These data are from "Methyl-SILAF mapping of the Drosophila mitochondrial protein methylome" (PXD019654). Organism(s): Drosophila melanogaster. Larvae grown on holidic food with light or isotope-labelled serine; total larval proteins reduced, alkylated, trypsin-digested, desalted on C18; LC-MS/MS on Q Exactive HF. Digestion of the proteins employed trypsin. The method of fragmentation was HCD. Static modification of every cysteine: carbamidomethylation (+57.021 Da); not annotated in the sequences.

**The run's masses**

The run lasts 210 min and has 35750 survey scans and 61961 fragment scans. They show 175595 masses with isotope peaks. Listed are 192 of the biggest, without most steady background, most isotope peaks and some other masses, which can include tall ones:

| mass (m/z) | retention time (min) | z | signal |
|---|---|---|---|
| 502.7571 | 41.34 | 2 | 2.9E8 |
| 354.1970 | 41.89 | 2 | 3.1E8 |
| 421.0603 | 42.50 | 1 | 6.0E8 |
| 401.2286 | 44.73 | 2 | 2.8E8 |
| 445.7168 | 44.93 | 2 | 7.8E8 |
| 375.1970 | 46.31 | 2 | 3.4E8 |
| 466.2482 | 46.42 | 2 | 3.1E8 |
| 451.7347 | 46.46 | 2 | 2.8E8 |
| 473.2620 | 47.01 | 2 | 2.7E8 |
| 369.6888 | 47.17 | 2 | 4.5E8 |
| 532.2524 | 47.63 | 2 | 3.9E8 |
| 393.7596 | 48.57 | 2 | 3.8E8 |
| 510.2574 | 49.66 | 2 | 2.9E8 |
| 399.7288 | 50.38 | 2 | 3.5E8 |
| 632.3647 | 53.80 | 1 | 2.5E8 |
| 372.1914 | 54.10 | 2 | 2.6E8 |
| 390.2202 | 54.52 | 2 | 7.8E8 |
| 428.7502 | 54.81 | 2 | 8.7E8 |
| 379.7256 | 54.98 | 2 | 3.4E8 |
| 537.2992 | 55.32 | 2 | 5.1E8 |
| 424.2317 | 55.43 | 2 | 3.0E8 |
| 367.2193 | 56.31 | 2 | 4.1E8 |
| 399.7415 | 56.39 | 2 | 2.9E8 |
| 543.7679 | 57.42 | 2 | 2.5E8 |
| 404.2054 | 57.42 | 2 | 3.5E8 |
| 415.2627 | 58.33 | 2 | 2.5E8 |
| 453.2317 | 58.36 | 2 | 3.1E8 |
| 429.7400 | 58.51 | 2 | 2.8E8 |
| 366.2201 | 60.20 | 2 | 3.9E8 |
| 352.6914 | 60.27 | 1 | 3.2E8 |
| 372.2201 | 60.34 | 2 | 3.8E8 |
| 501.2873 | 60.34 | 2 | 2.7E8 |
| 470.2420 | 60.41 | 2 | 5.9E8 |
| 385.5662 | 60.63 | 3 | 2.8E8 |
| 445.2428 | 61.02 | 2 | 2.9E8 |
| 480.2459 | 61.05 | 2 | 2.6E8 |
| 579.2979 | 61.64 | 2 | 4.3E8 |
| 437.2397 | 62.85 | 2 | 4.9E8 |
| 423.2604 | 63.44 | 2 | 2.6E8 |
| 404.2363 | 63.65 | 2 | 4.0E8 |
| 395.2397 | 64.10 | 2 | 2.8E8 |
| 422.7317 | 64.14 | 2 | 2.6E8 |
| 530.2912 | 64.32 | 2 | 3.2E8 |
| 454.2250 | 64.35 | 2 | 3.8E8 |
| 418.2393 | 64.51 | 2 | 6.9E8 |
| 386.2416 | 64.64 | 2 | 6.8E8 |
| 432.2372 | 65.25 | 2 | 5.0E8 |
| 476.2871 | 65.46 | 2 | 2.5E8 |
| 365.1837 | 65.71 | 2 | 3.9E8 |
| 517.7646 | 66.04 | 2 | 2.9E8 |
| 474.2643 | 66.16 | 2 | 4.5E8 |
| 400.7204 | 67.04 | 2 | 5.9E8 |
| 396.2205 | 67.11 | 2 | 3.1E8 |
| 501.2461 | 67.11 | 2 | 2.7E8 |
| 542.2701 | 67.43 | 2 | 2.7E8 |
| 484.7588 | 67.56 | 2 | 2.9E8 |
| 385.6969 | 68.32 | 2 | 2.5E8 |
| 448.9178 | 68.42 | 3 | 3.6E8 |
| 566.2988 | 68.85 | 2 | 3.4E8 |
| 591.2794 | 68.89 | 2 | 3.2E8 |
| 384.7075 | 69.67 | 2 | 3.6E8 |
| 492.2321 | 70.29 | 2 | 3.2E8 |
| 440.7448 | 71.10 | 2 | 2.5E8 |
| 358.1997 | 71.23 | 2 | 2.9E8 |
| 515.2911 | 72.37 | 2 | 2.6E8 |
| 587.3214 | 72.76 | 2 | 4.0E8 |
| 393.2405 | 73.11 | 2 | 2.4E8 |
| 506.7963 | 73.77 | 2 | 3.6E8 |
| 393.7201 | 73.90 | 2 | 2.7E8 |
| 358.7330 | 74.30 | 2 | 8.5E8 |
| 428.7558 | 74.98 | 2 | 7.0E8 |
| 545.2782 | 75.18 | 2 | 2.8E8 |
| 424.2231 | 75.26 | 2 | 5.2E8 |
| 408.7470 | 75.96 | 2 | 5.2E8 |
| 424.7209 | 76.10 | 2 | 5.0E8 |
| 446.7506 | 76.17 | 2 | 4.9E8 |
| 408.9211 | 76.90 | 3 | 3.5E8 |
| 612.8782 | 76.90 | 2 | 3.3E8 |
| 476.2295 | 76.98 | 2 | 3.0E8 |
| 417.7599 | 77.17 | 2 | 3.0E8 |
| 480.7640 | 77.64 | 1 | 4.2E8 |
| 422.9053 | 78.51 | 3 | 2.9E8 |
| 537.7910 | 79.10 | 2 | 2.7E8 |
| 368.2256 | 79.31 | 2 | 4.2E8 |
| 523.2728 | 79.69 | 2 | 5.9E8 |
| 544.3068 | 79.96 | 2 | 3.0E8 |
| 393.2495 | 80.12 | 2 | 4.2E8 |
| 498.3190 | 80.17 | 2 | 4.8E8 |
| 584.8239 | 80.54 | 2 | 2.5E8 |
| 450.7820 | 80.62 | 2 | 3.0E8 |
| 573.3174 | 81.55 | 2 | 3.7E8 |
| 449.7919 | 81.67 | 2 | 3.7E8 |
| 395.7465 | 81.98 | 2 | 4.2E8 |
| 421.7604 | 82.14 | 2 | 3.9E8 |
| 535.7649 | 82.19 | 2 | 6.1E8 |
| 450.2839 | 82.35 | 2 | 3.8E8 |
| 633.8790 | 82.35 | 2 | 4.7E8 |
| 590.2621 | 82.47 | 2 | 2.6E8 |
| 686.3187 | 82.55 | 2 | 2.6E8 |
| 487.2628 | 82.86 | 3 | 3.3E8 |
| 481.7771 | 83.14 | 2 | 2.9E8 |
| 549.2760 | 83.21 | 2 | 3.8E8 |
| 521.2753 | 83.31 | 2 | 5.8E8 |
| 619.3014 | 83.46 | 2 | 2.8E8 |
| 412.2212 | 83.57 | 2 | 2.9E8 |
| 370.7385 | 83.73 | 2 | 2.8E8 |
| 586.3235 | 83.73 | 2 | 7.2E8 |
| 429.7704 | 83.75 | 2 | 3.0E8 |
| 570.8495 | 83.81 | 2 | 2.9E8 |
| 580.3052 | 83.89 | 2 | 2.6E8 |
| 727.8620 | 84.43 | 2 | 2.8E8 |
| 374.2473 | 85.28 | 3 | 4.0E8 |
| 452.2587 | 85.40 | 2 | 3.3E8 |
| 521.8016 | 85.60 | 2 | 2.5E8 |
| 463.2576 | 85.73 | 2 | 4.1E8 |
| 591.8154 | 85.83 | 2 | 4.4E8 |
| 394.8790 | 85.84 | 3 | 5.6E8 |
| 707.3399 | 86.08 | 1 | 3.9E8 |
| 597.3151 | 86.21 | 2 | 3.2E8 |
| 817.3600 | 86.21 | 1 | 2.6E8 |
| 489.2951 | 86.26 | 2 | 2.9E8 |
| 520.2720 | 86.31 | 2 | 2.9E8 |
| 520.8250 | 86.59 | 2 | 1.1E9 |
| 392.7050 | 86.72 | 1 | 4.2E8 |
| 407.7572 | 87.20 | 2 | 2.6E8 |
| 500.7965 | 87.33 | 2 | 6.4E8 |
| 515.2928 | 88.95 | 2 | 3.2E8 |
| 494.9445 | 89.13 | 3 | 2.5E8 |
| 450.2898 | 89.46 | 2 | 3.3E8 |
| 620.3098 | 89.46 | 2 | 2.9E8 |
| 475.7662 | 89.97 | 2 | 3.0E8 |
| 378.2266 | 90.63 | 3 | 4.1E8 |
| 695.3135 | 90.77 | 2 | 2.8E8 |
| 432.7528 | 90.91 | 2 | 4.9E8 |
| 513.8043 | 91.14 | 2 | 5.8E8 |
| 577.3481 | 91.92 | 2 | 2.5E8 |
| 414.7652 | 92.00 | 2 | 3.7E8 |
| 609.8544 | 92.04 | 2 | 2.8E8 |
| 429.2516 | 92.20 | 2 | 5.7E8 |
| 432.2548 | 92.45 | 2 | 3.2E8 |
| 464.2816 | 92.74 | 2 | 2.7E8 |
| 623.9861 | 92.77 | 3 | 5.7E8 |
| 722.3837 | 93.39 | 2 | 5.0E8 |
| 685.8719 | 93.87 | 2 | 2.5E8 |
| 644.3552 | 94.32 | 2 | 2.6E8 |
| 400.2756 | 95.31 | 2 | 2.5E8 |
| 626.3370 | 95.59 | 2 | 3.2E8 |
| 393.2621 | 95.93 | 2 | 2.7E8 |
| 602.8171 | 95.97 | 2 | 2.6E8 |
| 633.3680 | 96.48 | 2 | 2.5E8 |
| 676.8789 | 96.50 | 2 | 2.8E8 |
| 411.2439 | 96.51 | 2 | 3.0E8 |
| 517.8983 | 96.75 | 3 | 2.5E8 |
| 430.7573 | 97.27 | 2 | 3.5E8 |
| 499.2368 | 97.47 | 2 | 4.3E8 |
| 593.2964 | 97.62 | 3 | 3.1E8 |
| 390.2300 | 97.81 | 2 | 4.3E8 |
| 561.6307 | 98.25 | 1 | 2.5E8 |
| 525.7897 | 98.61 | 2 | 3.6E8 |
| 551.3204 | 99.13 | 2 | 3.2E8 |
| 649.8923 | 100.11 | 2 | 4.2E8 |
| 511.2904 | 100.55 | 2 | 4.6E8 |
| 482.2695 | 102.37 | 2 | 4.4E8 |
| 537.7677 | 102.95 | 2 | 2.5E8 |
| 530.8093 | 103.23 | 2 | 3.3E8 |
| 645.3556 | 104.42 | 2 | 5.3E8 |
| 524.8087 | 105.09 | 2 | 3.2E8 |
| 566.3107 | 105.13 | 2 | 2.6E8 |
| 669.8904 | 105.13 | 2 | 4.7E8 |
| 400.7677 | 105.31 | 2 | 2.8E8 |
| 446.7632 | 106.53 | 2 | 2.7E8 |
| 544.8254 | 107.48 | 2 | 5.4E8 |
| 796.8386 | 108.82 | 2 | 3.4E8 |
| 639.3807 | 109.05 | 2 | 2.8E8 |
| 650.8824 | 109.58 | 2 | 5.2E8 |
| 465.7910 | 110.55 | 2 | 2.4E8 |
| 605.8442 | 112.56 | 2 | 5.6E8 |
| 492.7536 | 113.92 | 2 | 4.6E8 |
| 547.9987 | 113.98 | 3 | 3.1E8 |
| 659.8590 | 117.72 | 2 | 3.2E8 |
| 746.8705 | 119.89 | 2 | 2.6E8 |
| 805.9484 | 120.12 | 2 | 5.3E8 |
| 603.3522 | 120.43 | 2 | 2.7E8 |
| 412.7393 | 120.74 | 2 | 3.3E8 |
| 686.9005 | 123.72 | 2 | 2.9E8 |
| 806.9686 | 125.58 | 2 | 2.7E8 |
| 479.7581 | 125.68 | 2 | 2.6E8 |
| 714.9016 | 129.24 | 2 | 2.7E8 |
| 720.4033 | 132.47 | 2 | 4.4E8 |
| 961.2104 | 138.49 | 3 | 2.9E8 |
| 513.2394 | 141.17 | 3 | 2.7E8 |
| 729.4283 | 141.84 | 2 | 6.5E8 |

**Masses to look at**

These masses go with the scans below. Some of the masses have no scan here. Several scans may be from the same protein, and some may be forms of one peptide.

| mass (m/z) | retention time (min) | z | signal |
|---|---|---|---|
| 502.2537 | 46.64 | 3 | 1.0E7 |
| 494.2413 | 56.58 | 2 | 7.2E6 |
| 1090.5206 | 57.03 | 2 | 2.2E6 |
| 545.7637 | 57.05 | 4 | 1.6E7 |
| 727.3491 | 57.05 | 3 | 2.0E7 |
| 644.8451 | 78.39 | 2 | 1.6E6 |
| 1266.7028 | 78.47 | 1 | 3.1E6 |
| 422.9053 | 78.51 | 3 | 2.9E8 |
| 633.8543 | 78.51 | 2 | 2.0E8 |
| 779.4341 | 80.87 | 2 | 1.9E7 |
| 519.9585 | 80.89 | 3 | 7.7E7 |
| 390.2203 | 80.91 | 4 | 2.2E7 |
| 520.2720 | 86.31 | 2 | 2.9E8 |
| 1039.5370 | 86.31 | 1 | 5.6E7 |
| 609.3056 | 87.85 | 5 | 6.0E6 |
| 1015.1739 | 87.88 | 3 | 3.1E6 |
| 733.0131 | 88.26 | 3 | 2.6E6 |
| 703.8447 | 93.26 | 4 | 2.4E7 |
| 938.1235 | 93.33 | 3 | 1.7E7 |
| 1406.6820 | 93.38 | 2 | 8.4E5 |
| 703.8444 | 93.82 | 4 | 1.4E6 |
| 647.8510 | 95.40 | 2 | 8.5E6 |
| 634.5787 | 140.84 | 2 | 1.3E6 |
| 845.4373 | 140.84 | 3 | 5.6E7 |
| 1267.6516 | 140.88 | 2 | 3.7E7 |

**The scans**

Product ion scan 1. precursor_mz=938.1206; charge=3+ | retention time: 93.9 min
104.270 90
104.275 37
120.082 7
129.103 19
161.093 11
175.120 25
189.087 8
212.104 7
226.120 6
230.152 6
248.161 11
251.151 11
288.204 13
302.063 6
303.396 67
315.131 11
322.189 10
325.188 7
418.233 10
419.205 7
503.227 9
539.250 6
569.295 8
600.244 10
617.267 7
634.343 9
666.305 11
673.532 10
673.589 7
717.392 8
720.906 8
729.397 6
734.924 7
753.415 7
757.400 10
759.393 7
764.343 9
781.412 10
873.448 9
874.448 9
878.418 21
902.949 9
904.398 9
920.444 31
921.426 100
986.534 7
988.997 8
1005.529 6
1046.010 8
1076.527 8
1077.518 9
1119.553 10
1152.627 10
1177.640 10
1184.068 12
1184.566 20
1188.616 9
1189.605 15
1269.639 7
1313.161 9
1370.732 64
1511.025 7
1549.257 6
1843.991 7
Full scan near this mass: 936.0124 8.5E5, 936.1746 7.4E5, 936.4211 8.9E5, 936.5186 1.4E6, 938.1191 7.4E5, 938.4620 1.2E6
Peptide: TSSGIEFNTAGHSNQESGKVFGSLETK
Estimated probability: 0.90
Alternative assignments: n/a
From: Voltage-dependent anion-selective channel (porin, Q94920)
Ion assignments:
104.270 90 unassigned
104.275 37 unassigned
120.082 7 imm(F)
129.103 19 y1-H2O+
161.093 11 a2+
175.120 25 unassigned
189.087 8 b2+
212.104 7 unassigned
226.120 6 unassigned
230.152 6 y2-H2O+
248.161 11 y2+
251.151 11 unassigned
288.204 13 unassigned
302.063 6 unassigned
303.396 67 unassigned
315.131 11 b4-H2O+
322.189 10 unassigned
325.188 7 unassigned
418.233 10 unassigned
419.205 7 unassigned
503.227 9 unassigned
539.250 6 unassigned
569.295 8 unassigned
600.244 10 unassigned
617.267 7 unassigned
634.343 9 y6+
666.305 11 unassigned
673.532 10 unassigned
673.589 7 unassigned
717.392 8 unassigned
720.906 8 unassigned
729.397 6 unassigned
734.924 7 unassigned
753.415 7 unassigned
757.400 10 unassigned
759.393 7 unassigned
764.343 9 unassigned
781.412 10 y7+
873.448 9 unassigned
874.448 9 unassigned
878.418 21 unassigned
902.949 9 y17++
904.398 9 unassigned
920.444 31 unassigned
921.426 100 unassigned
986.534 7 unassigned
988.997 8 y19++
1005.529 6 unassigned
1046.010 8 y20++
1076.527 8 unassigned
1077.518 9 unassigned
1119.553 10 y21++
1152.627 10 y11+
1177.640 10 unassigned
1184.068 12 y22++
1184.566 20 y22++ isotope
1188.616 9 unassigned
1189.605 15 unassigned
1269.639 7 unassigned
1313.161 9 unassigned
1370.732 64 unassigned
1511.025 7 unassigned
1549.257 6 unassigned
1843.991 7 unassigned

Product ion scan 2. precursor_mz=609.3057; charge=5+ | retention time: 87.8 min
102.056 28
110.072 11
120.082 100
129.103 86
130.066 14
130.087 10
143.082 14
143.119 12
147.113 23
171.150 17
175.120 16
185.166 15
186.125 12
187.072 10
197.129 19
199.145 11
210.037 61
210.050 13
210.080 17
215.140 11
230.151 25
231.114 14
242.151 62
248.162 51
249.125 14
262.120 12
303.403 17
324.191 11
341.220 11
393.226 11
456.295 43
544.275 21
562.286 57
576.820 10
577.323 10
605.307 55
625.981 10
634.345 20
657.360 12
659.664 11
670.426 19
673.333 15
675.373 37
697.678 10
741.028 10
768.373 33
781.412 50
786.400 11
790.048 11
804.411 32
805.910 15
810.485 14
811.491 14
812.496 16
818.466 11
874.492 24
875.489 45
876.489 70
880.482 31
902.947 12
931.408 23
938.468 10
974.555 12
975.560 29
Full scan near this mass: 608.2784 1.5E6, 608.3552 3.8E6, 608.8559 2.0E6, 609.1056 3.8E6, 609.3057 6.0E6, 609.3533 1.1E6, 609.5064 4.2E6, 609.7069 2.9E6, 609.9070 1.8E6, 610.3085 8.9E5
Peptide: TKTSSGIEFNTAGHSNQESGKVFGSLETK with an M+1 precursor
Estimated probability: 0.95
Alternative assignments: n/a
From: Voltage-dependent anion-selective channel (porin, Q94920)
Ion assignments:
102.056 28 imm(E)
110.072 11 imm(H)
120.082 100 imm(F)
129.103 86 y1-H2O+
130.066 14 unassigned
130.087 10 y1-NH3+
143.082 14 unassigned
143.119 12 unassigned
147.113 23 y1+
171.150 17 unassigned
175.120 16 unassigned
185.166 15 unassigned
186.125 12 unassigned
187.072 10 unassigned
197.129 19 unassigned
199.145 11 unassigned
210.037 61 unassigned
210.050 13 unassigned
210.080 17 unassigned
215.140 11 unassigned
230.151 25 b2+
231.114 14 unassigned
242.151 62 unassigned
248.162 51 y2+
249.125 14 unassigned
262.120 12 unassigned
303.403 17 unassigned
324.191 11 unassigned
341.220 11 unassigned
393.226 11 unassigned
456.295 43 unassigned
544.275 21 b6-H2O+
562.286 57 b6+
576.820 10 y11++
577.323 10 y5+
605.307 55 unassigned
625.981 10 y18+++
634.345 20 y6+
657.360 12 b7-H2O+
659.664 11 y19+++
670.426 19 unassigned
673.333 15 unassigned
675.373 37 b7+
697.678 10 y20+++
741.028 10 unassigned
768.373 33 unassigned
781.412 50 y7+
786.400 11 b8-H2O+
790.048 11 unassigned
804.411 32 b8+
805.910 15 y15++
810.485 14 unassigned
811.491 14 unassigned
812.496 16 unassigned
818.466 11 unassigned
874.492 24 unassigned
875.489 45 unassigned
876.489 70 unassigned
880.482 31 y8+
902.947 12 y17++
931.408 23 unassigned
938.468 10 y18++
974.555 12 unassigned
975.560 29 unassigned

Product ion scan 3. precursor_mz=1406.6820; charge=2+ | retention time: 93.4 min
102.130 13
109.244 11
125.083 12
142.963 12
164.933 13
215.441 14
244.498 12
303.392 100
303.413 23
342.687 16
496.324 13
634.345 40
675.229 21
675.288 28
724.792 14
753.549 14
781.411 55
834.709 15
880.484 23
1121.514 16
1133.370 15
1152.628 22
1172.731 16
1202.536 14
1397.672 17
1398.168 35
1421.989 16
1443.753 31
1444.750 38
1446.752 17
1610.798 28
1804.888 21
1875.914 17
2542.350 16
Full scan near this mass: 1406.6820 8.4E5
Same neutral mass as scan 1, in a different charge state and at about the same time. The peaks in common include that scan's y6+, y7+ and y11+.
Peptide: TSSGIEFNTAGHSNQESGKVFGSLETK
Estimated probability: 0.90
Alternative assignments: n/a
From: Voltage-dependent anion-selective channel (porin, Q94920)
Ion assignments:
102.130 13 unassigned
109.244 11 unassigned
125.083 12 unassigned
142.963 12 unassigned
164.933 13 unassigned
215.441 14 unassigned
244.498 12 unassigned
303.392 100 unassigned
303.413 23 unassigned
342.687 16 unassigned
496.324 13 unassigned
634.345 40 y6+
675.229 21 unassigned
675.288 28 unassigned
724.792 14 unassigned
753.549 14 unassigned
781.411 55 y7+
834.709 15 unassigned
880.484 23 y8+
1121.514 16 unassigned
1133.370 15 unassigned
1152.628 22 y11+
1172.731 16 unassigned
1202.536 14 b12+
1397.672 17 precursor-H2O++
1398.168 35 precursor-NH3++
1421.989 16 unassigned
1443.753 31 unassigned
1444.750 38 unassigned
1446.752 17 unassigned
1610.798 28 y15+
1804.888 21 y17+
1875.914 17 y18+
2542.350 16 unassigned

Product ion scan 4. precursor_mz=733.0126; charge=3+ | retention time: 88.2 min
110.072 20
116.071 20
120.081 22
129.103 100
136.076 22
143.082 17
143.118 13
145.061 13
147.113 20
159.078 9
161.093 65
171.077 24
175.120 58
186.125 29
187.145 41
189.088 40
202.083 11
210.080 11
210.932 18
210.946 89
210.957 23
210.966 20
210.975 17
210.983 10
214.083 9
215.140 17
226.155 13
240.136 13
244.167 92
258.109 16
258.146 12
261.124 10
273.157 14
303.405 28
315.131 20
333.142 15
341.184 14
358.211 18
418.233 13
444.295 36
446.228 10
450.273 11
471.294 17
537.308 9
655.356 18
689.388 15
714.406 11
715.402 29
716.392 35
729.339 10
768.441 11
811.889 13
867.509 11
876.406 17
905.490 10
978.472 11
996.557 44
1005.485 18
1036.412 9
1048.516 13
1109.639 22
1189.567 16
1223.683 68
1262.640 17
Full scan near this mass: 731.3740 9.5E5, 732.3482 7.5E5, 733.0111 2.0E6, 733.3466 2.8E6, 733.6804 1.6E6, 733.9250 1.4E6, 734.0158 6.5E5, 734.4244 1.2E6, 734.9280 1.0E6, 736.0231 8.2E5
Relative to scan 1, this peptide measures about 615.32 Da lighter. The peaks in common include that scan's b2+. Shifted by that mass, divided by the ion's charge: scan 1's y11+ to 537.308 (y5+ here), y21++ to 811.889 (y15++ here), y22++ to 876.406 (y16++ here).
Peptide: TSSGIEFNTAGHSNQESGKVF
Estimated probability: 0.90
Alternative assignments: n/a
From: Voltage-dependent anion-selective channel (porin, Q94920)
Ion assignments:
110.072 20 imm(H)
116.071 20 unassigned
120.081 22 imm(F)
129.103 100 unassigned
136.076 22 unassigned
143.082 17 unassigned
143.118 13 unassigned
145.061 13 unassigned
147.113 20 unassigned
159.078 9 unassigned
161.093 65 a2+
171.077 24 b2-H2O+
175.120 58 unassigned
186.125 29 unassigned
187.145 41 unassigned
189.088 40 b2+
202.083 11 unassigned
210.080 11 unassigned
210.932 18 unassigned
210.946 89 unassigned
210.957 23 unassigned
210.966 20 unassigned
210.975 17 unassigned
210.983 10 unassigned
214.083 9 unassigned
215.140 17 unassigned
226.155 13 unassigned
240.136 13 internal-SGI-H2O
244.167 92 unassigned
258.109 16 b3-H2O+
258.146 12 internal-SGI
261.124 10 unassigned
273.157 14 internal-SGK
303.405 28 unassigned
315.131 20 b4-H2O+
333.142 15 b4+
341.184 14 unassigned
358.211 18 unassigned
418.233 13 a5+
444.295 36 unassigned
446.228 10 b5+
450.273 11 y4+
471.294 17 unassigned
537.308 9 y5+
655.356 18 unassigned
689.388 15 unassigned
714.406 11 unassigned
715.402 29 unassigned
716.392 35 unassigned
729.339 10 y14-H2O++
768.441 11 unassigned
811.889 13 y15++
867.509 11 unassigned
876.406 17 y16++
905.490 10 unassigned
978.472 11 unassigned
996.557 44 unassigned
1005.485 18 unassigned
1036.412 9 unassigned
1048.516 13 unassigned
1109.639 22 unassigned
1189.567 16 y11+
1223.683 68 unassigned
1262.640 17 unassigned

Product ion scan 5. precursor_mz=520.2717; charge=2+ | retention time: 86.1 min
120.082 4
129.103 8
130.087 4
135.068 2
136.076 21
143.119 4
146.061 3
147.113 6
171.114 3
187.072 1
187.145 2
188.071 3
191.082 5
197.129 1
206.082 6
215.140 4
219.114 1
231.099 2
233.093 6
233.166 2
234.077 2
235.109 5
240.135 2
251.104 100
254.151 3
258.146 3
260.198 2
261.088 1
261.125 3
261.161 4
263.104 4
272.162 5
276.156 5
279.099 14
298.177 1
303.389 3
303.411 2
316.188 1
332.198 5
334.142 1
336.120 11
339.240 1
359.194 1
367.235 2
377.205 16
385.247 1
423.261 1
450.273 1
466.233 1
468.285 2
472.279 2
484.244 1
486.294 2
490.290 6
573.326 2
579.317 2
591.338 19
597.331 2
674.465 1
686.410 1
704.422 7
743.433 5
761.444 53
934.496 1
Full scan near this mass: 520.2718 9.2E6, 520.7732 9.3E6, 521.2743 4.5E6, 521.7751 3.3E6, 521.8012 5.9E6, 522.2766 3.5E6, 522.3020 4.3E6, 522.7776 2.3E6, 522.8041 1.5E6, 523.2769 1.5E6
Peptide: DYGLTLTEK
Estimated probability: 0.99
Alternative assignments: n/a
From: Voltage-dependent anion-selective channel (porin, Q94920)
Ion assignments:
120.082 4 unassigned
129.103 8 y1-H2O+
130.087 4 y1-NH3+
135.068 2 unassigned
136.076 21 imm(Y)
143.119 4 internal-GL-CO
146.061 3 unassigned
147.113 6 y1+
171.114 3 internal-GL
187.072 1 unassigned
187.145 2 internal-LT-CO
188.071 3 unassigned
191.082 5 unassigned
197.129 1 internal-LT-H2O
206.082 6 unassigned
215.140 4 internal-LT
219.114 1 unassigned
231.099 2 internal-TE
233.093 6 unassigned
233.166 2 unassigned
234.077 2 unassigned
235.109 5 unassigned
240.135 2 unassigned
251.104 100 a2+
254.151 3 internal-GLT-H2O
258.146 3 y2-H2O+
260.198 2 unassigned
261.088 1 b2-H2O+
261.125 3 unassigned
261.161 4 unassigned
263.104 4 unassigned
272.162 5 internal-GLT
276.156 5 y2+
279.099 14 b2+
298.177 1 internal-TLT-H2O
303.389 3 unassigned
303.411 2 unassigned
316.188 1 internal-TLT
332.198 5 unassigned
334.142 1 unassigned
336.120 11 b3+
339.240 1 unassigned
359.194 1 y3-H2O+
367.235 2 unassigned
377.205 16 y3+
385.247 1 internal-GLTL
423.261 1 unassigned
450.273 1 unassigned
466.233 1 unassigned
468.285 2 unassigned
472.279 2 y4-H2O+
484.244 1 unassigned
486.294 2 unassigned
490.290 6 y4+
573.326 2 y5-H2O+
579.317 2 unassigned
591.338 19 y5+
597.331 2 unassigned
674.465 1 unassigned
686.410 1 y6-H2O+
704.422 7 y6+
743.433 5 y7-H2O+
761.444 53 y7+
934.496 1 unassigned

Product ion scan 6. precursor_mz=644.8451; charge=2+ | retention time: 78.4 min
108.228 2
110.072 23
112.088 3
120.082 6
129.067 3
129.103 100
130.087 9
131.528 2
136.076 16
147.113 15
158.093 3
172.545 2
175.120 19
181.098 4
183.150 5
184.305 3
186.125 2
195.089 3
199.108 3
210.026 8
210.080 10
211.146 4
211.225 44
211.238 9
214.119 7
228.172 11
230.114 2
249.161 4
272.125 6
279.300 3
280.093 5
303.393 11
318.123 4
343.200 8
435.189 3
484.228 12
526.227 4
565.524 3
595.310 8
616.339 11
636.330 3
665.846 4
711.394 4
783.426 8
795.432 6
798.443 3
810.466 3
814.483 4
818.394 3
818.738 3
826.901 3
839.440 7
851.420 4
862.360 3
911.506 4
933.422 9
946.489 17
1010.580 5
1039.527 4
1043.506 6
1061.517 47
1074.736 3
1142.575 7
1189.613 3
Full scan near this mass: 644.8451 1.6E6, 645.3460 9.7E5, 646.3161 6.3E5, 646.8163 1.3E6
Peptide: VKDYGLTLTEK plus a sodium ion in place of a proton (+21.982 Da), site not determined
Estimated probability: 0.90
Alternative assignments: n/a
From: Voltage-dependent anion-selective channel (porin, Q94920)
Ion assignments:
108.228 2 unassigned
110.072 23 unassigned
112.088 3 unassigned
120.082 6 unassigned
129.067 3 unassigned
129.103 100 y1-H2O+
130.087 9 y1-NH3+
131.528 2 unassigned
136.076 16 imm(Y)
147.113 15 y1+
158.093 3 unassigned
172.545 2 unassigned
175.120 19 unassigned
181.098 4 unassigned
183.150 5 unassigned
184.305 3 unassigned
186.125 2 unassigned
195.089 3 unassigned
199.108 3 unassigned
210.026 8 unassigned
210.080 10 unassigned
211.146 4 b2-NH3+
211.225 44 unassigned
211.238 9 unassigned
214.119 7 unassigned
228.172 11 b2+
230.114 2 unassigned
249.161 4 unassigned
272.125 6 unassigned
279.300 3 unassigned
280.093 5 unassigned
303.393 11 unassigned
318.123 4 unassigned
343.200 8 b3+
435.189 3 unassigned
484.228 12 unassigned
526.227 4 unassigned
565.524 3 unassigned
595.310 8 y10++
616.339 11 unassigned
636.330 3 precursor-NH3++
665.846 4 unassigned
711.394 4 unassigned
783.426 8 y7+
795.432 6 unassigned
798.443 3 unassigned
810.466 3 unassigned
814.483 4 unassigned
818.394 3 unassigned
818.738 3 unassigned
826.901 3 unassigned
839.440 7 unassigned
851.420 4 unassigned
862.360 3 unassigned
911.506 4 unassigned
933.422 9 unassigned
946.489 17 y8+
1010.580 5 unassigned
1039.527 4 unassigned
1043.506 6 y9-H2O+
1061.517 47 y9+
1074.736 3 unassigned
1142.575 7 b10+
1189.613 3 y10+

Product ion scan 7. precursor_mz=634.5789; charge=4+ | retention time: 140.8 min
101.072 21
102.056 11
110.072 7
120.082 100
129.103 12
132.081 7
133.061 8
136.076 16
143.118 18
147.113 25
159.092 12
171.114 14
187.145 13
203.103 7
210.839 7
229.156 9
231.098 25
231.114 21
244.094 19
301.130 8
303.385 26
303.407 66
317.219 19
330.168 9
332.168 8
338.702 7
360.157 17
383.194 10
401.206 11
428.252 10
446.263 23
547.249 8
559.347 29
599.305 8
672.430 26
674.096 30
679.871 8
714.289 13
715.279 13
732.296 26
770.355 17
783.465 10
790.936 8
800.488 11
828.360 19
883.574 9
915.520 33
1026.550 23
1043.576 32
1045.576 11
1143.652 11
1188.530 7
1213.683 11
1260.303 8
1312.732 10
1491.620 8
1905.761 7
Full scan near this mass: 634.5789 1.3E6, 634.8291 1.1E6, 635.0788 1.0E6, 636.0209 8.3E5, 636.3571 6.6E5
Peptide: WNTDNTLFTEVAVQDQLLEGLK with an M+1 precursor
Estimated probability: 0.99
Alternative assignments: n/a
From: Voltage-dependent anion-selective channel (porin, Q94920)
Ion assignments:
101.072 21 imm(Q)
102.056 11 imm(E)
110.072 7 unassigned
120.082 100 imm(F)
129.103 12 y1-H2O+
132.081 7 unassigned
133.061 8 unassigned
136.076 16 unassigned
143.118 18 internal-VA-CO
147.113 25 y1+
159.092 12 imm(W)
171.114 14 internal-VA
187.145 13 unassigned
203.103 7 internal-TE-CO
210.839 7 unassigned
229.156 9 unassigned
231.098 25 internal-TE
231.114 21 unassigned
244.094 19 internal-QD
301.130 8 b2+
303.385 26 unassigned
303.407 66 unassigned
317.219 19 y3+
330.168 9 internal-TEV
332.168 8 unassigned
338.702 7 unassigned
360.157 17 unassigned
383.194 10 unassigned
401.206 11 internal-TEVA
428.252 10 y4-H2O+
446.263 23 y4+
547.249 8 unassigned
559.347 29 y5+
599.305 8 unassigned
672.430 26 y6+
674.096 30 unassigned
679.871 8 unassigned
714.289 13 b6-H2O+
715.279 13 unassigned
732.296 26 b6+
770.355 17 unassigned
783.465 10 y7-NH3+
790.936 8 unassigned
800.488 11 y7+
828.360 19 b7-NH3+
883.574 9 unassigned
915.520 33 y8+
1026.550 23 y9-NH3+
1043.576 32 y9+
1045.576 11 unassigned
1143.652 11 unassigned
1188.530 7 unassigned
1213.683 11 y11+
1260.303 8 unassigned
1312.732 10 unassigned
1491.620 8 unassigned
1905.761 7 unassigned

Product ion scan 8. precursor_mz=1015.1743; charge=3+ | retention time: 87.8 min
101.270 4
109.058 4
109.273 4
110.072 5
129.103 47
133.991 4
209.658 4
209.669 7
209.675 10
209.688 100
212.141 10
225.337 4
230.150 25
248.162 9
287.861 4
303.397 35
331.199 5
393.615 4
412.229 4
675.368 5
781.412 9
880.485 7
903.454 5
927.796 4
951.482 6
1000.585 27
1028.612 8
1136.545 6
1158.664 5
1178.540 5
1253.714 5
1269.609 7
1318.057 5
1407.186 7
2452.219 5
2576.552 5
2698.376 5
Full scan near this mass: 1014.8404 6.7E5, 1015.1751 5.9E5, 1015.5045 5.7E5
Peptide: TKTSSGIEFNTAGHSNQESGKVFGSLETK with an M+2 precursor
Estimated probability: 0.55
Alternative assignments: TKTSSGIEFNTAGHSN(+0.98)QESGKVFGSLETK with an M+1 precursor [0.20]; TKTSSGIEFN(+0.98)TAGHSNQESGKVFGSLETK with an M+1 precursor [0.05]; TKTSSGIEFNTAGHSNQ(+0.98)ESGKVFGSLETK with an M+1 precursor [0.05]
From: Voltage-dependent anion-selective channel (porin, Q94920)
Ion assignments (best match):
101.270 4 unassigned
109.058 4 unassigned
109.273 4 unassigned
110.072 5 imm(H)
129.103 47 y1-H2O+
133.991 4 unassigned
209.658 4 unassigned
209.669 7 unassigned
209.675 10 unassigned
209.688 100 unassigned
212.141 10 b2-H2O+
225.337 4 unassigned
230.150 25 b2+
248.162 9 y2+
287.861 4 unassigned
303.397 35 unassigned
331.199 5 b3+
393.615 4 unassigned
412.229 4 unassigned
675.368 5 b7+
781.412 9 y7+
880.485 7 y8+
903.454 5 unassigned
927.796 4 unassigned
951.482 6 b9+
1000.585 27 unassigned
1028.612 8 unassigned
1136.545 6 unassigned
1158.664 5 unassigned
1178.540 5 unassigned
1253.714 5 unassigned
1269.609 7 unassigned
1318.057 5 unassigned
1407.186 7 unassigned
2452.219 5 unassigned
2576.552 5 unassigned
2698.376 5 unassigned

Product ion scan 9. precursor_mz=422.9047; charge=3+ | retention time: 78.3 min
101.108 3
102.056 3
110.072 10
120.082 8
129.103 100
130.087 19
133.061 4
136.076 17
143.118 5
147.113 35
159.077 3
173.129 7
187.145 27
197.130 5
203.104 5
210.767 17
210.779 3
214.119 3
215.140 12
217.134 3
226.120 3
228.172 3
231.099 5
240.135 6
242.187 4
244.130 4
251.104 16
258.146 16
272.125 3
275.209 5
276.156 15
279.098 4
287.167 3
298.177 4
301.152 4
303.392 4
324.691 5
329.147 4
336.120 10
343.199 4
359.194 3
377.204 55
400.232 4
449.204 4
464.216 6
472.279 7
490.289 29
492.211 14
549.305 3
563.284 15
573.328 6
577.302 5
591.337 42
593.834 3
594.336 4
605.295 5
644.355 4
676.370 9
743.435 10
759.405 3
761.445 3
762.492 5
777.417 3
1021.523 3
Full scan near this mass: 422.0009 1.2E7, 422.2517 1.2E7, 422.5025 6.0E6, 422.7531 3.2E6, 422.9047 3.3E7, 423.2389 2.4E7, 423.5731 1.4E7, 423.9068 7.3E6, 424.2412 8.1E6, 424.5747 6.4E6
Relative to scan 6, the neutral mass is about 21.98 Da lighter. Recurring here: scan 6's b2+, b3+ and y1+. Shifted by that mass: scan 6's y7+ to 761.445.
Peptide: VKDYGLTLTEK
Estimated probability: 0.99
Alternative assignments: n/a
From: Voltage-dependent anion-selective channel (porin, Q94920)
Ion assignments:
101.108 3 imm(K)
102.056 3 imm(E)
110.072 10 unassigned
120.082 8 unassigned
129.103 100 y1-H2O+
130.087 19 y1-NH3+
133.061 4 unassigned
136.076 17 imm(Y)
143.118 5 unassigned
147.113 35 y1+
159.077 3 unassigned
173.129 7 unassigned
187.145 27 internal-LT-CO
197.130 5 internal-LT-H2O
203.104 5 internal-TE-CO
210.767 17 unassigned
210.779 3 unassigned
214.119 3 unassigned
215.140 12 internal-LT
217.134 3 unassigned
226.120 3 unassigned
228.172 3 b2+
231.099 5 internal-TE
240.135 6 unassigned
242.187 4 unassigned
244.130 4 internal-KD
251.104 16 internal-DY-CO
258.146 16 y2-H2O+
272.125 3 unassigned
275.209 5 unassigned
276.156 15 y2+
279.098 4 internal-DY
287.167 3 y5-H2O++
298.177 4 unassigned
301.152 4 unassigned
303.392 4 unassigned
324.691 5 unassigned
329.147 4 unassigned
336.120 10 internal-DYG
343.199 4 b3+
359.194 3 y3-H2O+
377.204 55 y3+
400.232 4 unassigned
449.204 4 internal-DYGL
464.216 6 internal-KDYG
472.279 7 y4-H2O+
490.289 29 y4+
492.211 14 unassigned
549.305 3 unassigned
563.284 15 b5+
573.328 6 y5-H2O+
577.302 5 unassigned
591.337 42 y5+
593.834 3 unassigned
594.336 4 unassigned
605.295 5 unassigned
644.355 4 unassigned
676.370 9 b6+
743.435 10 y7-H2O+
759.405 3 b7-H2O+
761.445 3 y7+
762.492 5 unassigned
777.417 3 b7+
1021.523 3 y9-H2O+

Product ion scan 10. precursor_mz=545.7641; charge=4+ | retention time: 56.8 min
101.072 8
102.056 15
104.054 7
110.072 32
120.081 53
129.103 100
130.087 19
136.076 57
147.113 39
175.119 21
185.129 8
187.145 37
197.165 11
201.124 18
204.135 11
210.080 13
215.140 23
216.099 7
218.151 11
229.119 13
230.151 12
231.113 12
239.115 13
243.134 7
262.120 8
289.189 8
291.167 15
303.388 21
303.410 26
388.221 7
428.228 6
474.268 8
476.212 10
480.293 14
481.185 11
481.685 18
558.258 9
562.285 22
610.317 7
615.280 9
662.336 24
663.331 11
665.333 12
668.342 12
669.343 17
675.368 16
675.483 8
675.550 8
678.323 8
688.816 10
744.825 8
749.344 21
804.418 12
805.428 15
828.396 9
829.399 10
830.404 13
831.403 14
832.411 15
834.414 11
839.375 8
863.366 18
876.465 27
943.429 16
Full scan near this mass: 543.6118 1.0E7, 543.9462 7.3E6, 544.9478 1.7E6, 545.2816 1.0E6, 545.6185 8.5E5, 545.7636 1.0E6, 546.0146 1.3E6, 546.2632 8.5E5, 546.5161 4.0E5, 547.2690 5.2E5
Peptide: TKTSSGIEFNTAGHSNQESGK
Estimated probability: 0.99
Alternative assignments: n/a
From: Voltage-dependent anion-selective channel (porin, Q94920)
Ion assignments:
101.072 8 imm(Q)
102.056 15 imm(E)
104.054 7 unassigned
110.072 32 imm(H)
120.081 53 imm(F)
129.103 100 y1-H2O+
130.087 19 y1-NH3+
136.076 57 unassigned
147.113 39 y1+
175.119 21 unassigned
185.129 8 unassigned
187.145 37 unassigned
197.165 11 unassigned
201.124 18 unassigned
204.135 11 y2+
210.080 13 unassigned
215.140 23 unassigned
216.099 7 unassigned
218.151 11 unassigned
229.119 13 unassigned
230.151 12 b2+
231.113 12 unassigned
239.115 13 unassigned
243.134 7 unassigned
262.120 8 unassigned
289.189 8 unassigned
291.167 15 y3+
303.388 21 unassigned
303.410 26 unassigned
388.221 7 unassigned
428.228 6 unassigned
474.268 8 unassigned
476.212 10 unassigned
480.293 14 unassigned
481.185 11 unassigned
481.685 18 unassigned
558.258 9 y11++
562.285 22 b6+
610.317 7 unassigned
615.280 9 y12++
662.336 24 unassigned
663.331 11 unassigned
665.333 12 unassigned
668.342 12 unassigned
669.343 17 unassigned
675.368 16 b7+
675.483 8 unassigned
675.550 8 unassigned
678.323 8 unassigned
688.816 10 y13++
744.825 8 y14-NH3++
749.344 21 y7+
804.418 12 b8+
805.428 15 unassigned
828.396 9 unassigned
829.399 10 unassigned
830.404 13 unassigned
831.403 14 unassigned
832.411 15 unassigned
834.414 11 unassigned
839.375 8 unassigned
863.366 18 unassigned
876.465 27 unassigned
943.429 16 y9+

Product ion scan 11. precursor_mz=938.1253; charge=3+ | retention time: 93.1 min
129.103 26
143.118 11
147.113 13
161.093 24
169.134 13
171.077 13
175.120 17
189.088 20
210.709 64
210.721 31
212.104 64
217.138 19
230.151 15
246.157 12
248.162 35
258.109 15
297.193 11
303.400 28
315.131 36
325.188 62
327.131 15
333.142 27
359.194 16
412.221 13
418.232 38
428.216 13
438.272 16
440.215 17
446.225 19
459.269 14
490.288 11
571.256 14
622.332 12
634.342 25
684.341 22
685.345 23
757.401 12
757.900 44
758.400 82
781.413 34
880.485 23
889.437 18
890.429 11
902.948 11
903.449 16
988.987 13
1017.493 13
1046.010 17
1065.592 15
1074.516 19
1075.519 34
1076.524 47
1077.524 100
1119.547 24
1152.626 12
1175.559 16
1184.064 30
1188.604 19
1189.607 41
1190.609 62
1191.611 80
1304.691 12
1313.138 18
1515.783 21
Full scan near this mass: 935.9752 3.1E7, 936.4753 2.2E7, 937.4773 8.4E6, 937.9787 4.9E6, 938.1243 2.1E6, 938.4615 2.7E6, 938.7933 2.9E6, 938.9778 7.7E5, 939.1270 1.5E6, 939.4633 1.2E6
Same neutral mass as scan 3, at another charge and at about the same time. Shared peaks include that scan's y6+, y7+, y8+ and y11+.
Peptide: TSSGIEFNTAGHSNQESGKVFGSLETK
Estimated probability: 0.99
Alternative assignments: n/a
From: Voltage-dependent anion-selective channel (porin, Q94920)
Ion assignments:
129.103 26 y1-H2O+
143.118 11 unassigned
147.113 13 y1+
161.093 24 a2+
169.134 13 unassigned
171.077 13 b2-H2O+
175.120 17 unassigned
189.088 20 b2+
210.709 64 unassigned
210.721 31 unassigned
212.104 64 unassigned
217.138 19 unassigned
230.151 15 y2-H2O+
246.157 12 unassigned
248.162 35 y2+
258.109 15 b3-H2O+
297.193 11 unassigned
303.400 28 unassigned
315.131 36 b4-H2O+
325.188 62 unassigned
327.131 15 unassigned
333.142 27 b4+
359.194 16 y3-H2O+
412.221 13 unassigned
418.232 38 a5+
428.216 13 b5-H2O+
438.272 16 unassigned
440.215 17 unassigned
446.225 19 b5+
459.269 14 unassigned
490.288 11 y4+
571.256 14 unassigned
622.332 12 unassigned
634.342 25 y6+
684.341 22 unassigned
685.345 23 unassigned
757.401 12 unassigned
757.900 44 unassigned
758.400 82 unassigned
781.413 34 y7+
880.485 23 y8+
889.437 18 unassigned
890.429 11 unassigned
902.948 11 y17++
903.449 16 y17++ isotope
988.987 13 y19++
1017.493 13 unassigned
1046.010 17 y20++
1065.592 15 y10+
1074.516 19 unassigned
1075.519 34 unassigned
1076.524 47 unassigned
1077.524 100 unassigned
1119.547 24 y21++
1152.626 12 y11+
1175.559 16 y22-NH3++
1184.064 30 y22++
1188.604 19 unassigned
1189.607 41 unassigned
1190.609 62 unassigned
1191.611 80 unassigned
1304.691 12 unassigned
1313.138 18 unassigned
1515.783 21 unassigned

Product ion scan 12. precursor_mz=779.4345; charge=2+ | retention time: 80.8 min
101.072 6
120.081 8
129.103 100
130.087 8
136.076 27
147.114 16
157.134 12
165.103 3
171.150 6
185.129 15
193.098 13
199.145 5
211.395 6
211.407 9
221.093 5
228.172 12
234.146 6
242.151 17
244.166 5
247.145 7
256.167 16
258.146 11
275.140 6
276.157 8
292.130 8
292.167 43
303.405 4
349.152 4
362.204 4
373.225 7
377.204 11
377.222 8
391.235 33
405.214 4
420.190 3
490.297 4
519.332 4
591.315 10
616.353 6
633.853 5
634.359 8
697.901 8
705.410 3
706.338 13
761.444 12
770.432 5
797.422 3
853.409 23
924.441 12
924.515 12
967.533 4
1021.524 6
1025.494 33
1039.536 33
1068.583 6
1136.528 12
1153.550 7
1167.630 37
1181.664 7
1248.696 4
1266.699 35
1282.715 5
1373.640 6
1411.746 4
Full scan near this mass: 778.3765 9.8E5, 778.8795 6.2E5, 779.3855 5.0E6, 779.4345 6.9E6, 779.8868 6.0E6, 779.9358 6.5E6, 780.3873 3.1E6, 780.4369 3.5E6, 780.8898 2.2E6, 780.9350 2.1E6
Compared with scan 9, the neutral mass is about 291.16 Da heavier. Recurring here: scan 9's y1+, y2+, y3+ and y7+. Moved by the same mass: that scan's b2+ to 519.332 (b4+ here), b3+ to 634.359 (b5+ here), b6+ to 967.533 (b8+ here), b7+ to 1068.583 (b9+ here).
Peptide: YKVKDYGLTLTEK
Estimated probability: 0.99
Alternative assignments: n/a
From: Voltage-dependent anion-selective channel (porin, Q94920)
Ion assignments:
101.072 6 unassigned
120.081 8 unassigned
129.103 100 y1-H2O+
130.087 8 y1-NH3+
136.076 27 imm(Y)
147.114 16 y1+
157.134 12 unassigned
165.103 3 unassigned
171.150 6 unassigned
185.129 15 unassigned
193.098 13 internal-YG-CO
199.145 5 unassigned
211.395 6 unassigned
211.407 9 unassigned
221.093 5 internal-YG
228.172 12 internal-KV
234.146 6 unassigned
242.151 17 unassigned
244.166 5 unassigned
247.145 7 unassigned
256.167 16 unassigned
258.146 11 y2-H2O+
275.140 6 b2-NH3+
276.157 8 y2+
292.130 8 unassigned
292.167 43 b2+
303.405 4 unassigned
349.152 4 unassigned
362.204 4 unassigned
373.225 7 b3-H2O+
377.204 11 y3+
377.222 8 unassigned
391.235 33 b3+
405.214 4 unassigned
420.190 3 unassigned
490.297 4 unassigned
519.332 4 b4+
591.315 10 unassigned
616.353 6 b5-H2O+
633.853 5 y11++
634.359 8 b5+
697.901 8 y12++
705.410 3 unassigned
706.338 13 unassigned
761.444 12 y7+
770.432 5 precursor-H2O++
797.422 3 b6+
853.409 23 unassigned
924.441 12 unassigned
924.515 12 y8+
967.533 4 b8+
1021.524 6 y9-H2O+
1025.494 33 unassigned
1039.536 33 y9+
1068.583 6 b9+
1136.528 12 unassigned
1153.550 7 unassigned
1167.630 37 y10+
1181.664 7 b10+
1248.696 4 y11-H2O+
1266.699 35 y11+
1282.715 5 b11+
1373.640 6 unassigned
1411.746 4 b12+

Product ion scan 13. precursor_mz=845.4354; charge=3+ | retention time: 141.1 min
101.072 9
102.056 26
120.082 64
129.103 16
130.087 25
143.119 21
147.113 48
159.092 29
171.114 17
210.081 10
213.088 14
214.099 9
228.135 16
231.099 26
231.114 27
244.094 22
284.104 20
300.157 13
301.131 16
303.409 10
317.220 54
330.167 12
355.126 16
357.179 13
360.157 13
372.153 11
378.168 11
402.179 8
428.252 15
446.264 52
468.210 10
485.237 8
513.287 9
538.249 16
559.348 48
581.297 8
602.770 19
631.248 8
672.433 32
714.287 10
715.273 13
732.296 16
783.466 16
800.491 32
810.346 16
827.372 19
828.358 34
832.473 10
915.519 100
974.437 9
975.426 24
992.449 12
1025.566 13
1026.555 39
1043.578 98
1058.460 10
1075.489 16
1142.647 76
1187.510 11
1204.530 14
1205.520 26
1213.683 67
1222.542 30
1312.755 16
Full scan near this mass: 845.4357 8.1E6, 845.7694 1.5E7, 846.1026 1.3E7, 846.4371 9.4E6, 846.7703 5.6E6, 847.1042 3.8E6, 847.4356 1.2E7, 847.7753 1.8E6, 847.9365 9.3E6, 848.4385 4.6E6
Peptide: WNTDNTLFTEVAVQDQLLEGLK
Estimated probability: 0.99
Alternative assignments: n/a
From: Voltage-dependent anion-selective channel (porin, Q94920)
Ion assignments:
101.072 9 imm(Q)
102.056 26 imm(E)
120.082 64 imm(F)
129.103 16 y1-H2O+
130.087 25 y1-NH3+
143.119 21 internal-VA-CO
147.113 48 y1+
159.092 29 imm(W)
171.114 17 internal-VA
210.081 10 unassigned
213.088 14 internal-TE-H2O
214.099 9 unassigned
228.135 16 internal-VQ
231.099 26 internal-TE
231.114 27 unassigned
244.094 22 internal-QD
284.104 20 b2-NH3+
300.157 13 internal-EVA
301.131 16 b2+
303.409 10 unassigned
317.220 54 y3+
330.167 12 internal-TEV
355.126 16 unassigned
357.179 13 internal-DQL
360.157 13 internal-FTE-H2O
372.153 11 internal-QDQ
378.168 11 internal-FTE
402.179 8 b3+
428.252 15 y4-H2O+
446.264 52 y4+
468.210 10 unassigned
485.237 8 internal-QDQL
513.287 9 y9-H2O++
538.249 16 unassigned
559.348 48 y5+
581.297 8 unassigned
602.770 19 unassigned
631.248 8 b5+
672.433 32 y6+
714.287 10 b6-H2O+
715.273 13 b6-NH3+
732.296 16 b6+
783.466 16 y7-NH3+
800.491 32 y7+
810.346 16 unassigned
827.372 19 b7-H2O+
828.358 34 b7-NH3+
832.473 10 unassigned
915.519 100 y8+
974.437 9 b8-H2O+
975.426 24 b8-NH3+
992.449 12 b8+
1025.566 13 y9-H2O+
1026.555 39 y9-NH3+
1043.578 98 y9+
1058.460 10 unassigned
1075.489 16 b9-H2O+
1142.647 76 y10+
1187.510 11 unassigned
1204.530 14 b10-H2O+
1205.520 26 b10-NH3+
1213.683 67 y11+
1222.542 30 b10+
1312.755 16 y12+

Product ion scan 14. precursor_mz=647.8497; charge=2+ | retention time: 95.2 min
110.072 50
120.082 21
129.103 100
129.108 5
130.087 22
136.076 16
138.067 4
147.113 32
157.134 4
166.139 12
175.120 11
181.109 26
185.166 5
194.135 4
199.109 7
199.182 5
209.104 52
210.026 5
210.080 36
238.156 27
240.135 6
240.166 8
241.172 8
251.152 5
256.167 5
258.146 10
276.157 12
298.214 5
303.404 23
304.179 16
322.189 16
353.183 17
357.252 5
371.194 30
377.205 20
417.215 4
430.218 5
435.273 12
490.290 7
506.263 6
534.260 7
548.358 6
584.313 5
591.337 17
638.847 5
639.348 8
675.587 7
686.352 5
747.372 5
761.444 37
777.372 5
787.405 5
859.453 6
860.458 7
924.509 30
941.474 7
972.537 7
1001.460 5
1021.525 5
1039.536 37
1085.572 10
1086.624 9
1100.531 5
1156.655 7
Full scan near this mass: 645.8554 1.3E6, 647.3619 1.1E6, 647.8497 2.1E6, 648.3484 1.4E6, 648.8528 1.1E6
Against scan 9, this peptide measures about 27.99 Da heavier. The peaks in common include that scan's y1+, y2+, y3+, y4+, y5+ and y7+. Moved by the same mass: scan 9's b2+ to 256.167, b3+ to 371.194.
Peptide: (+27.99)-VKDYGLTLTEK
Estimated probability: 0.85
Alternative assignments: n/a
From: Voltage-dependent anion-selective channel (porin, Q94920)
Ion assignments:
110.072 50 unassigned
120.082 21 unassigned
129.103 100 y1-H2O+
129.108 5 unassigned
130.087 22 y1-NH3+
136.076 16 imm(Y)
138.067 4 unassigned
147.113 32 y1+
157.134 4 unassigned
166.139 12 unassigned
175.120 11 unassigned
181.109 26 unassigned
185.166 5 unassigned
194.135 4 unassigned
199.109 7 unassigned
199.182 5 unassigned
209.104 52 unassigned
210.026 5 unassigned
210.080 36 unassigned
238.156 27 b2-H2O+
240.135 6 unassigned
240.166 8 unassigned
241.172 8 unassigned
251.152 5 unassigned
256.167 5 b2+
258.146 10 y2-H2O+
276.157 12 y2+
298.214 5 unassigned
303.404 23 unassigned
304.179 16 unassigned
322.189 16 unassigned
353.183 17 b3-H2O+
357.252 5 unassigned
371.194 30 b3+
377.205 20 y3+
417.215 4 unassigned
430.218 5 unassigned
435.273 12 unassigned
490.290 7 y4+
506.263 6 a4+
534.260 7 b4+
548.358 6 unassigned
584.313 5 y10++
591.337 17 y5+
638.847 5 precursor-H2O++
639.348 8 precursor-H2O++ isotope
675.587 7 unassigned
686.352 5 b6-H2O+
747.372 5 unassigned
761.444 37 y7+
777.372 5 unassigned
787.405 5 b7-H2O+
859.453 6 unassigned
860.458 7 unassigned
924.509 30 y8+
941.474 7 unassigned
972.537 7 unassigned
1001.460 5 unassigned
1021.525 5 y9-H2O+
1039.536 37 y9+
1085.572 10 unassigned
1086.624 9 unassigned
1100.531 5 unassigned
1156.655 7 unassigned

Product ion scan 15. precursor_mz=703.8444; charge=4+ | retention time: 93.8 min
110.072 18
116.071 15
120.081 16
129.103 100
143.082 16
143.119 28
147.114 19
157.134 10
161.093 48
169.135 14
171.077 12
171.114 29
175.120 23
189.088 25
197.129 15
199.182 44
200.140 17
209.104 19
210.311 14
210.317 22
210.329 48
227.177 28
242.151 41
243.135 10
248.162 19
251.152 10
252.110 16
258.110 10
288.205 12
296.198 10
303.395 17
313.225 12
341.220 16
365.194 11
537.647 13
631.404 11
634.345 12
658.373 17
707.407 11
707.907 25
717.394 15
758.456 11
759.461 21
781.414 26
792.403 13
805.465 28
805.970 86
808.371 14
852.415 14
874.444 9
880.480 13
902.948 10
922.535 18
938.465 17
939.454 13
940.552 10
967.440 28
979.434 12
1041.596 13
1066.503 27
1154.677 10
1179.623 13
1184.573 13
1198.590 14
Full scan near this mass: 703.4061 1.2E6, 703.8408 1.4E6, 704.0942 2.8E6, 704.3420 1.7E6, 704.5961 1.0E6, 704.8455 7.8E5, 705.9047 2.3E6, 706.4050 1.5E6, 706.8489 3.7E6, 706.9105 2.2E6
The same neutral mass as scan 3, at another charge and at about the same time. The peaks in common include that scan's y6+, y7+ and y8+.
Peptide: TSSGIEFNTAGHSNQESGKVFGSLETK
Estimated probability: 0.90
Alternative assignments: n/a
From: Voltage-dependent anion-selective channel (porin, Q94920)
Ion assignments:
110.072 18 imm(H)
116.071 15 y2-NH3++
120.081 16 imm(F)
129.103 100 y1-H2O+
143.082 16 unassigned
143.119 28 unassigned
147.114 19 y1+
157.134 10 unassigned
161.093 48 a2+
169.135 14 unassigned
171.077 12 b2-H2O+
171.114 29 unassigned
175.120 23 unassigned
189.088 25 b2+
197.129 15 unassigned
199.182 44 unassigned
200.140 17 unassigned
209.104 19 unassigned
210.311 14 unassigned
210.317 22 unassigned
210.329 48 unassigned
227.177 28 unassigned
242.151 41 unassigned
243.135 10 unassigned
248.162 19 y2+
251.152 10 unassigned
252.110 16 unassigned
258.110 10 b3-H2O+
288.205 12 unassigned
296.198 10 unassigned
303.395 17 unassigned
313.225 12 unassigned
341.220 16 unassigned
365.194 11 unassigned
537.647 13 unassigned
631.404 11 unassigned
634.345 12 y6+
658.373 17 unassigned
707.407 11 unassigned
707.907 25 unassigned
717.394 15 unassigned
758.456 11 unassigned
759.461 21 unassigned
781.414 26 y7+
792.403 13 unassigned
805.465 28 unassigned
805.970 86 unassigned
808.371 14 unassigned
852.415 14 unassigned
874.444 9 y16++
880.480 13 y8+
902.948 10 y17++
922.535 18 unassigned
938.465 17 y18++
939.454 13 unassigned
940.552 10 unassigned
967.440 28 unassigned
979.434 12 unassigned
1041.596 13 unassigned
1066.503 27 unassigned
1154.677 10 unassigned
1179.623 13 unassigned
1184.573 13 unassigned
1198.590 14 unassigned

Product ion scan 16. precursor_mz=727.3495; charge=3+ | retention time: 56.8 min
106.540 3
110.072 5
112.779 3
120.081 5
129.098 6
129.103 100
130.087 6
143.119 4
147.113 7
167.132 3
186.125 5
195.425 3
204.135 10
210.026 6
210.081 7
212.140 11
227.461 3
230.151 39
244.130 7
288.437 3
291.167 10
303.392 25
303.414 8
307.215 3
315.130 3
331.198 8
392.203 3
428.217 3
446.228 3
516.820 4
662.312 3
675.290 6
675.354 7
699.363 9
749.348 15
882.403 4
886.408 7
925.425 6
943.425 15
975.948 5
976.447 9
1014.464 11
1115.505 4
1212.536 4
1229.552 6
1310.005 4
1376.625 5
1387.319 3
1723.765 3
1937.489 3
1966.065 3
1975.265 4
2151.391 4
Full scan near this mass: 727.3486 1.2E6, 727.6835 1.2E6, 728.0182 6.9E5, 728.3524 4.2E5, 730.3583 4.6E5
The same neutral mass as scan 10, at another charge and at about the same time. Shared peaks include scan 10's b2+, y1+, y2+, y3+, y7+ and y9+.
Peptide: TKTSSGIEFNTAGHSNQESGK
Estimated probability: 0.99
Alternative assignments: n/a
From: Voltage-dependent anion-selective channel (porin, Q94920)
Ion assignments:
106.540 3 unassigned
110.072 5 imm(H)
112.779 3 unassigned
120.081 5 imm(F)
129.098 6 unassigned
129.103 100 y1-H2O+
130.087 6 y1-NH3+
143.119 4 unassigned
147.113 7 y1+
167.132 3 unassigned
186.125 5 y2-H2O+
195.425 3 unassigned
204.135 10 y2+
210.026 6 unassigned
210.081 7 unassigned
212.140 11 b2-H2O+
227.461 3 unassigned
230.151 39 b2+
244.130 7 b5-H2O++
288.437 3 unassigned
291.167 10 y3+
303.392 25 unassigned
303.414 8 unassigned
307.215 3 unassigned
315.130 3 unassigned
331.198 8 b3+
392.203 3 unassigned
428.217 3 unassigned
446.228 3 unassigned
516.820 4 unassigned
662.312 3 y6+
675.290 6 unassigned
675.354 7 unassigned
699.363 9 unassigned
749.348 15 y7+
882.403 4 unassigned
886.408 7 y8+
925.425 6 y18++
943.425 15 y9+
975.948 5 y19++
976.447 9 y19++ isotope
1014.464 11 y10+
1115.505 4 y11+
1212.536 4 y12-NH3+
1229.552 6 y12+
1310.005 4 unassigned
1376.625 5 y13+
1387.319 3 unassigned
1723.765 3 unassigned
1937.489 3 unassigned
1966.065 3 unassigned
1975.265 4 unassigned
2151.391 4 unassigned

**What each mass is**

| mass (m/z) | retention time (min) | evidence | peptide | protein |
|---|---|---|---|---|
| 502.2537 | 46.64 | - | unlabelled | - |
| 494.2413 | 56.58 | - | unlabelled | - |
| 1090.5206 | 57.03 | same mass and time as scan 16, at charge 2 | TKTSSGIEFNTAGHSNQESGK | porin |
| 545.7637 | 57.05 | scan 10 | TKTSSGIEFNTAGHSNQESGK | porin |
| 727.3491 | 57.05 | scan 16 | TKTSSGIEFNTAGHSNQESGK | porin |
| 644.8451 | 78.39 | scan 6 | VKDYGLTLTEK plus a sodium ion in place of a proton (+21.982 Da), site not determined | porin |
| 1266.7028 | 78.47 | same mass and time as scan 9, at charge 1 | VKDYGLTLTEK | porin |
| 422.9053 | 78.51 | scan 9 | VKDYGLTLTEK | porin |
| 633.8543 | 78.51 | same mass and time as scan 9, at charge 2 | VKDYGLTLTEK | porin |
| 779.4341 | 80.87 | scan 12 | YKVKDYGLTLTEK | porin |
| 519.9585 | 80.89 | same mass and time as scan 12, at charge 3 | YKVKDYGLTLTEK | porin |
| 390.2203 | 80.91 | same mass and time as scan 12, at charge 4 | YKVKDYGLTLTEK | porin |
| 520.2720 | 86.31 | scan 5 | DYGLTLTEK | porin |
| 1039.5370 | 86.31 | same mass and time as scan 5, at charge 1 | DYGLTLTEK | porin |
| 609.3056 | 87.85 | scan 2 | TKTSSGIEFNTAGHSNQESGKVFGSLETK with an M+1 precursor | porin |
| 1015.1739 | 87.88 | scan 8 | TKTSSGIEFNTAGHSNQESGKVFGSLETK with an M+2 precursor (uncertain) | porin |
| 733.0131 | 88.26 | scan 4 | TSSGIEFNTAGHSNQESGKVF | porin |
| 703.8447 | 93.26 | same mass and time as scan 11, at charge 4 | TSSGIEFNTAGHSNQESGKVFGSLETK | porin |
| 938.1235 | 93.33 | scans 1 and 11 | TSSGIEFNTAGHSNQESGKVFGSLETK | porin |
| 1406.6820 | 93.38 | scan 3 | TSSGIEFNTAGHSNQESGKVFGSLETK | porin |
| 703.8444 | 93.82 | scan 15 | TSSGIEFNTAGHSNQESGKVFGSLETK | porin |
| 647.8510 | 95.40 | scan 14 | (+27.99)-VKDYGLTLTEK | porin |
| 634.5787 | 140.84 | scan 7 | WNTDNTLFTEVAVQDQLLEGLK with an M+1 precursor | porin |
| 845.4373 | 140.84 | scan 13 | WNTDNTLFTEVAVQDQLLEGLK | porin |
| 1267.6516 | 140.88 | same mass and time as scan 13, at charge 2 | WNTDNTLFTEVAVQDQLLEGLK | porin |

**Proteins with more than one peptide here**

- Scans 1, 2, 3, 4, 5, 6, 7, 8, 9, 10, 11, 12, 13, 14, 15 and 16: 8 peptides of Voltage-dependent anion-selective channel (porin, Q94920). These scans cover residues 32-95 of its 282 residues.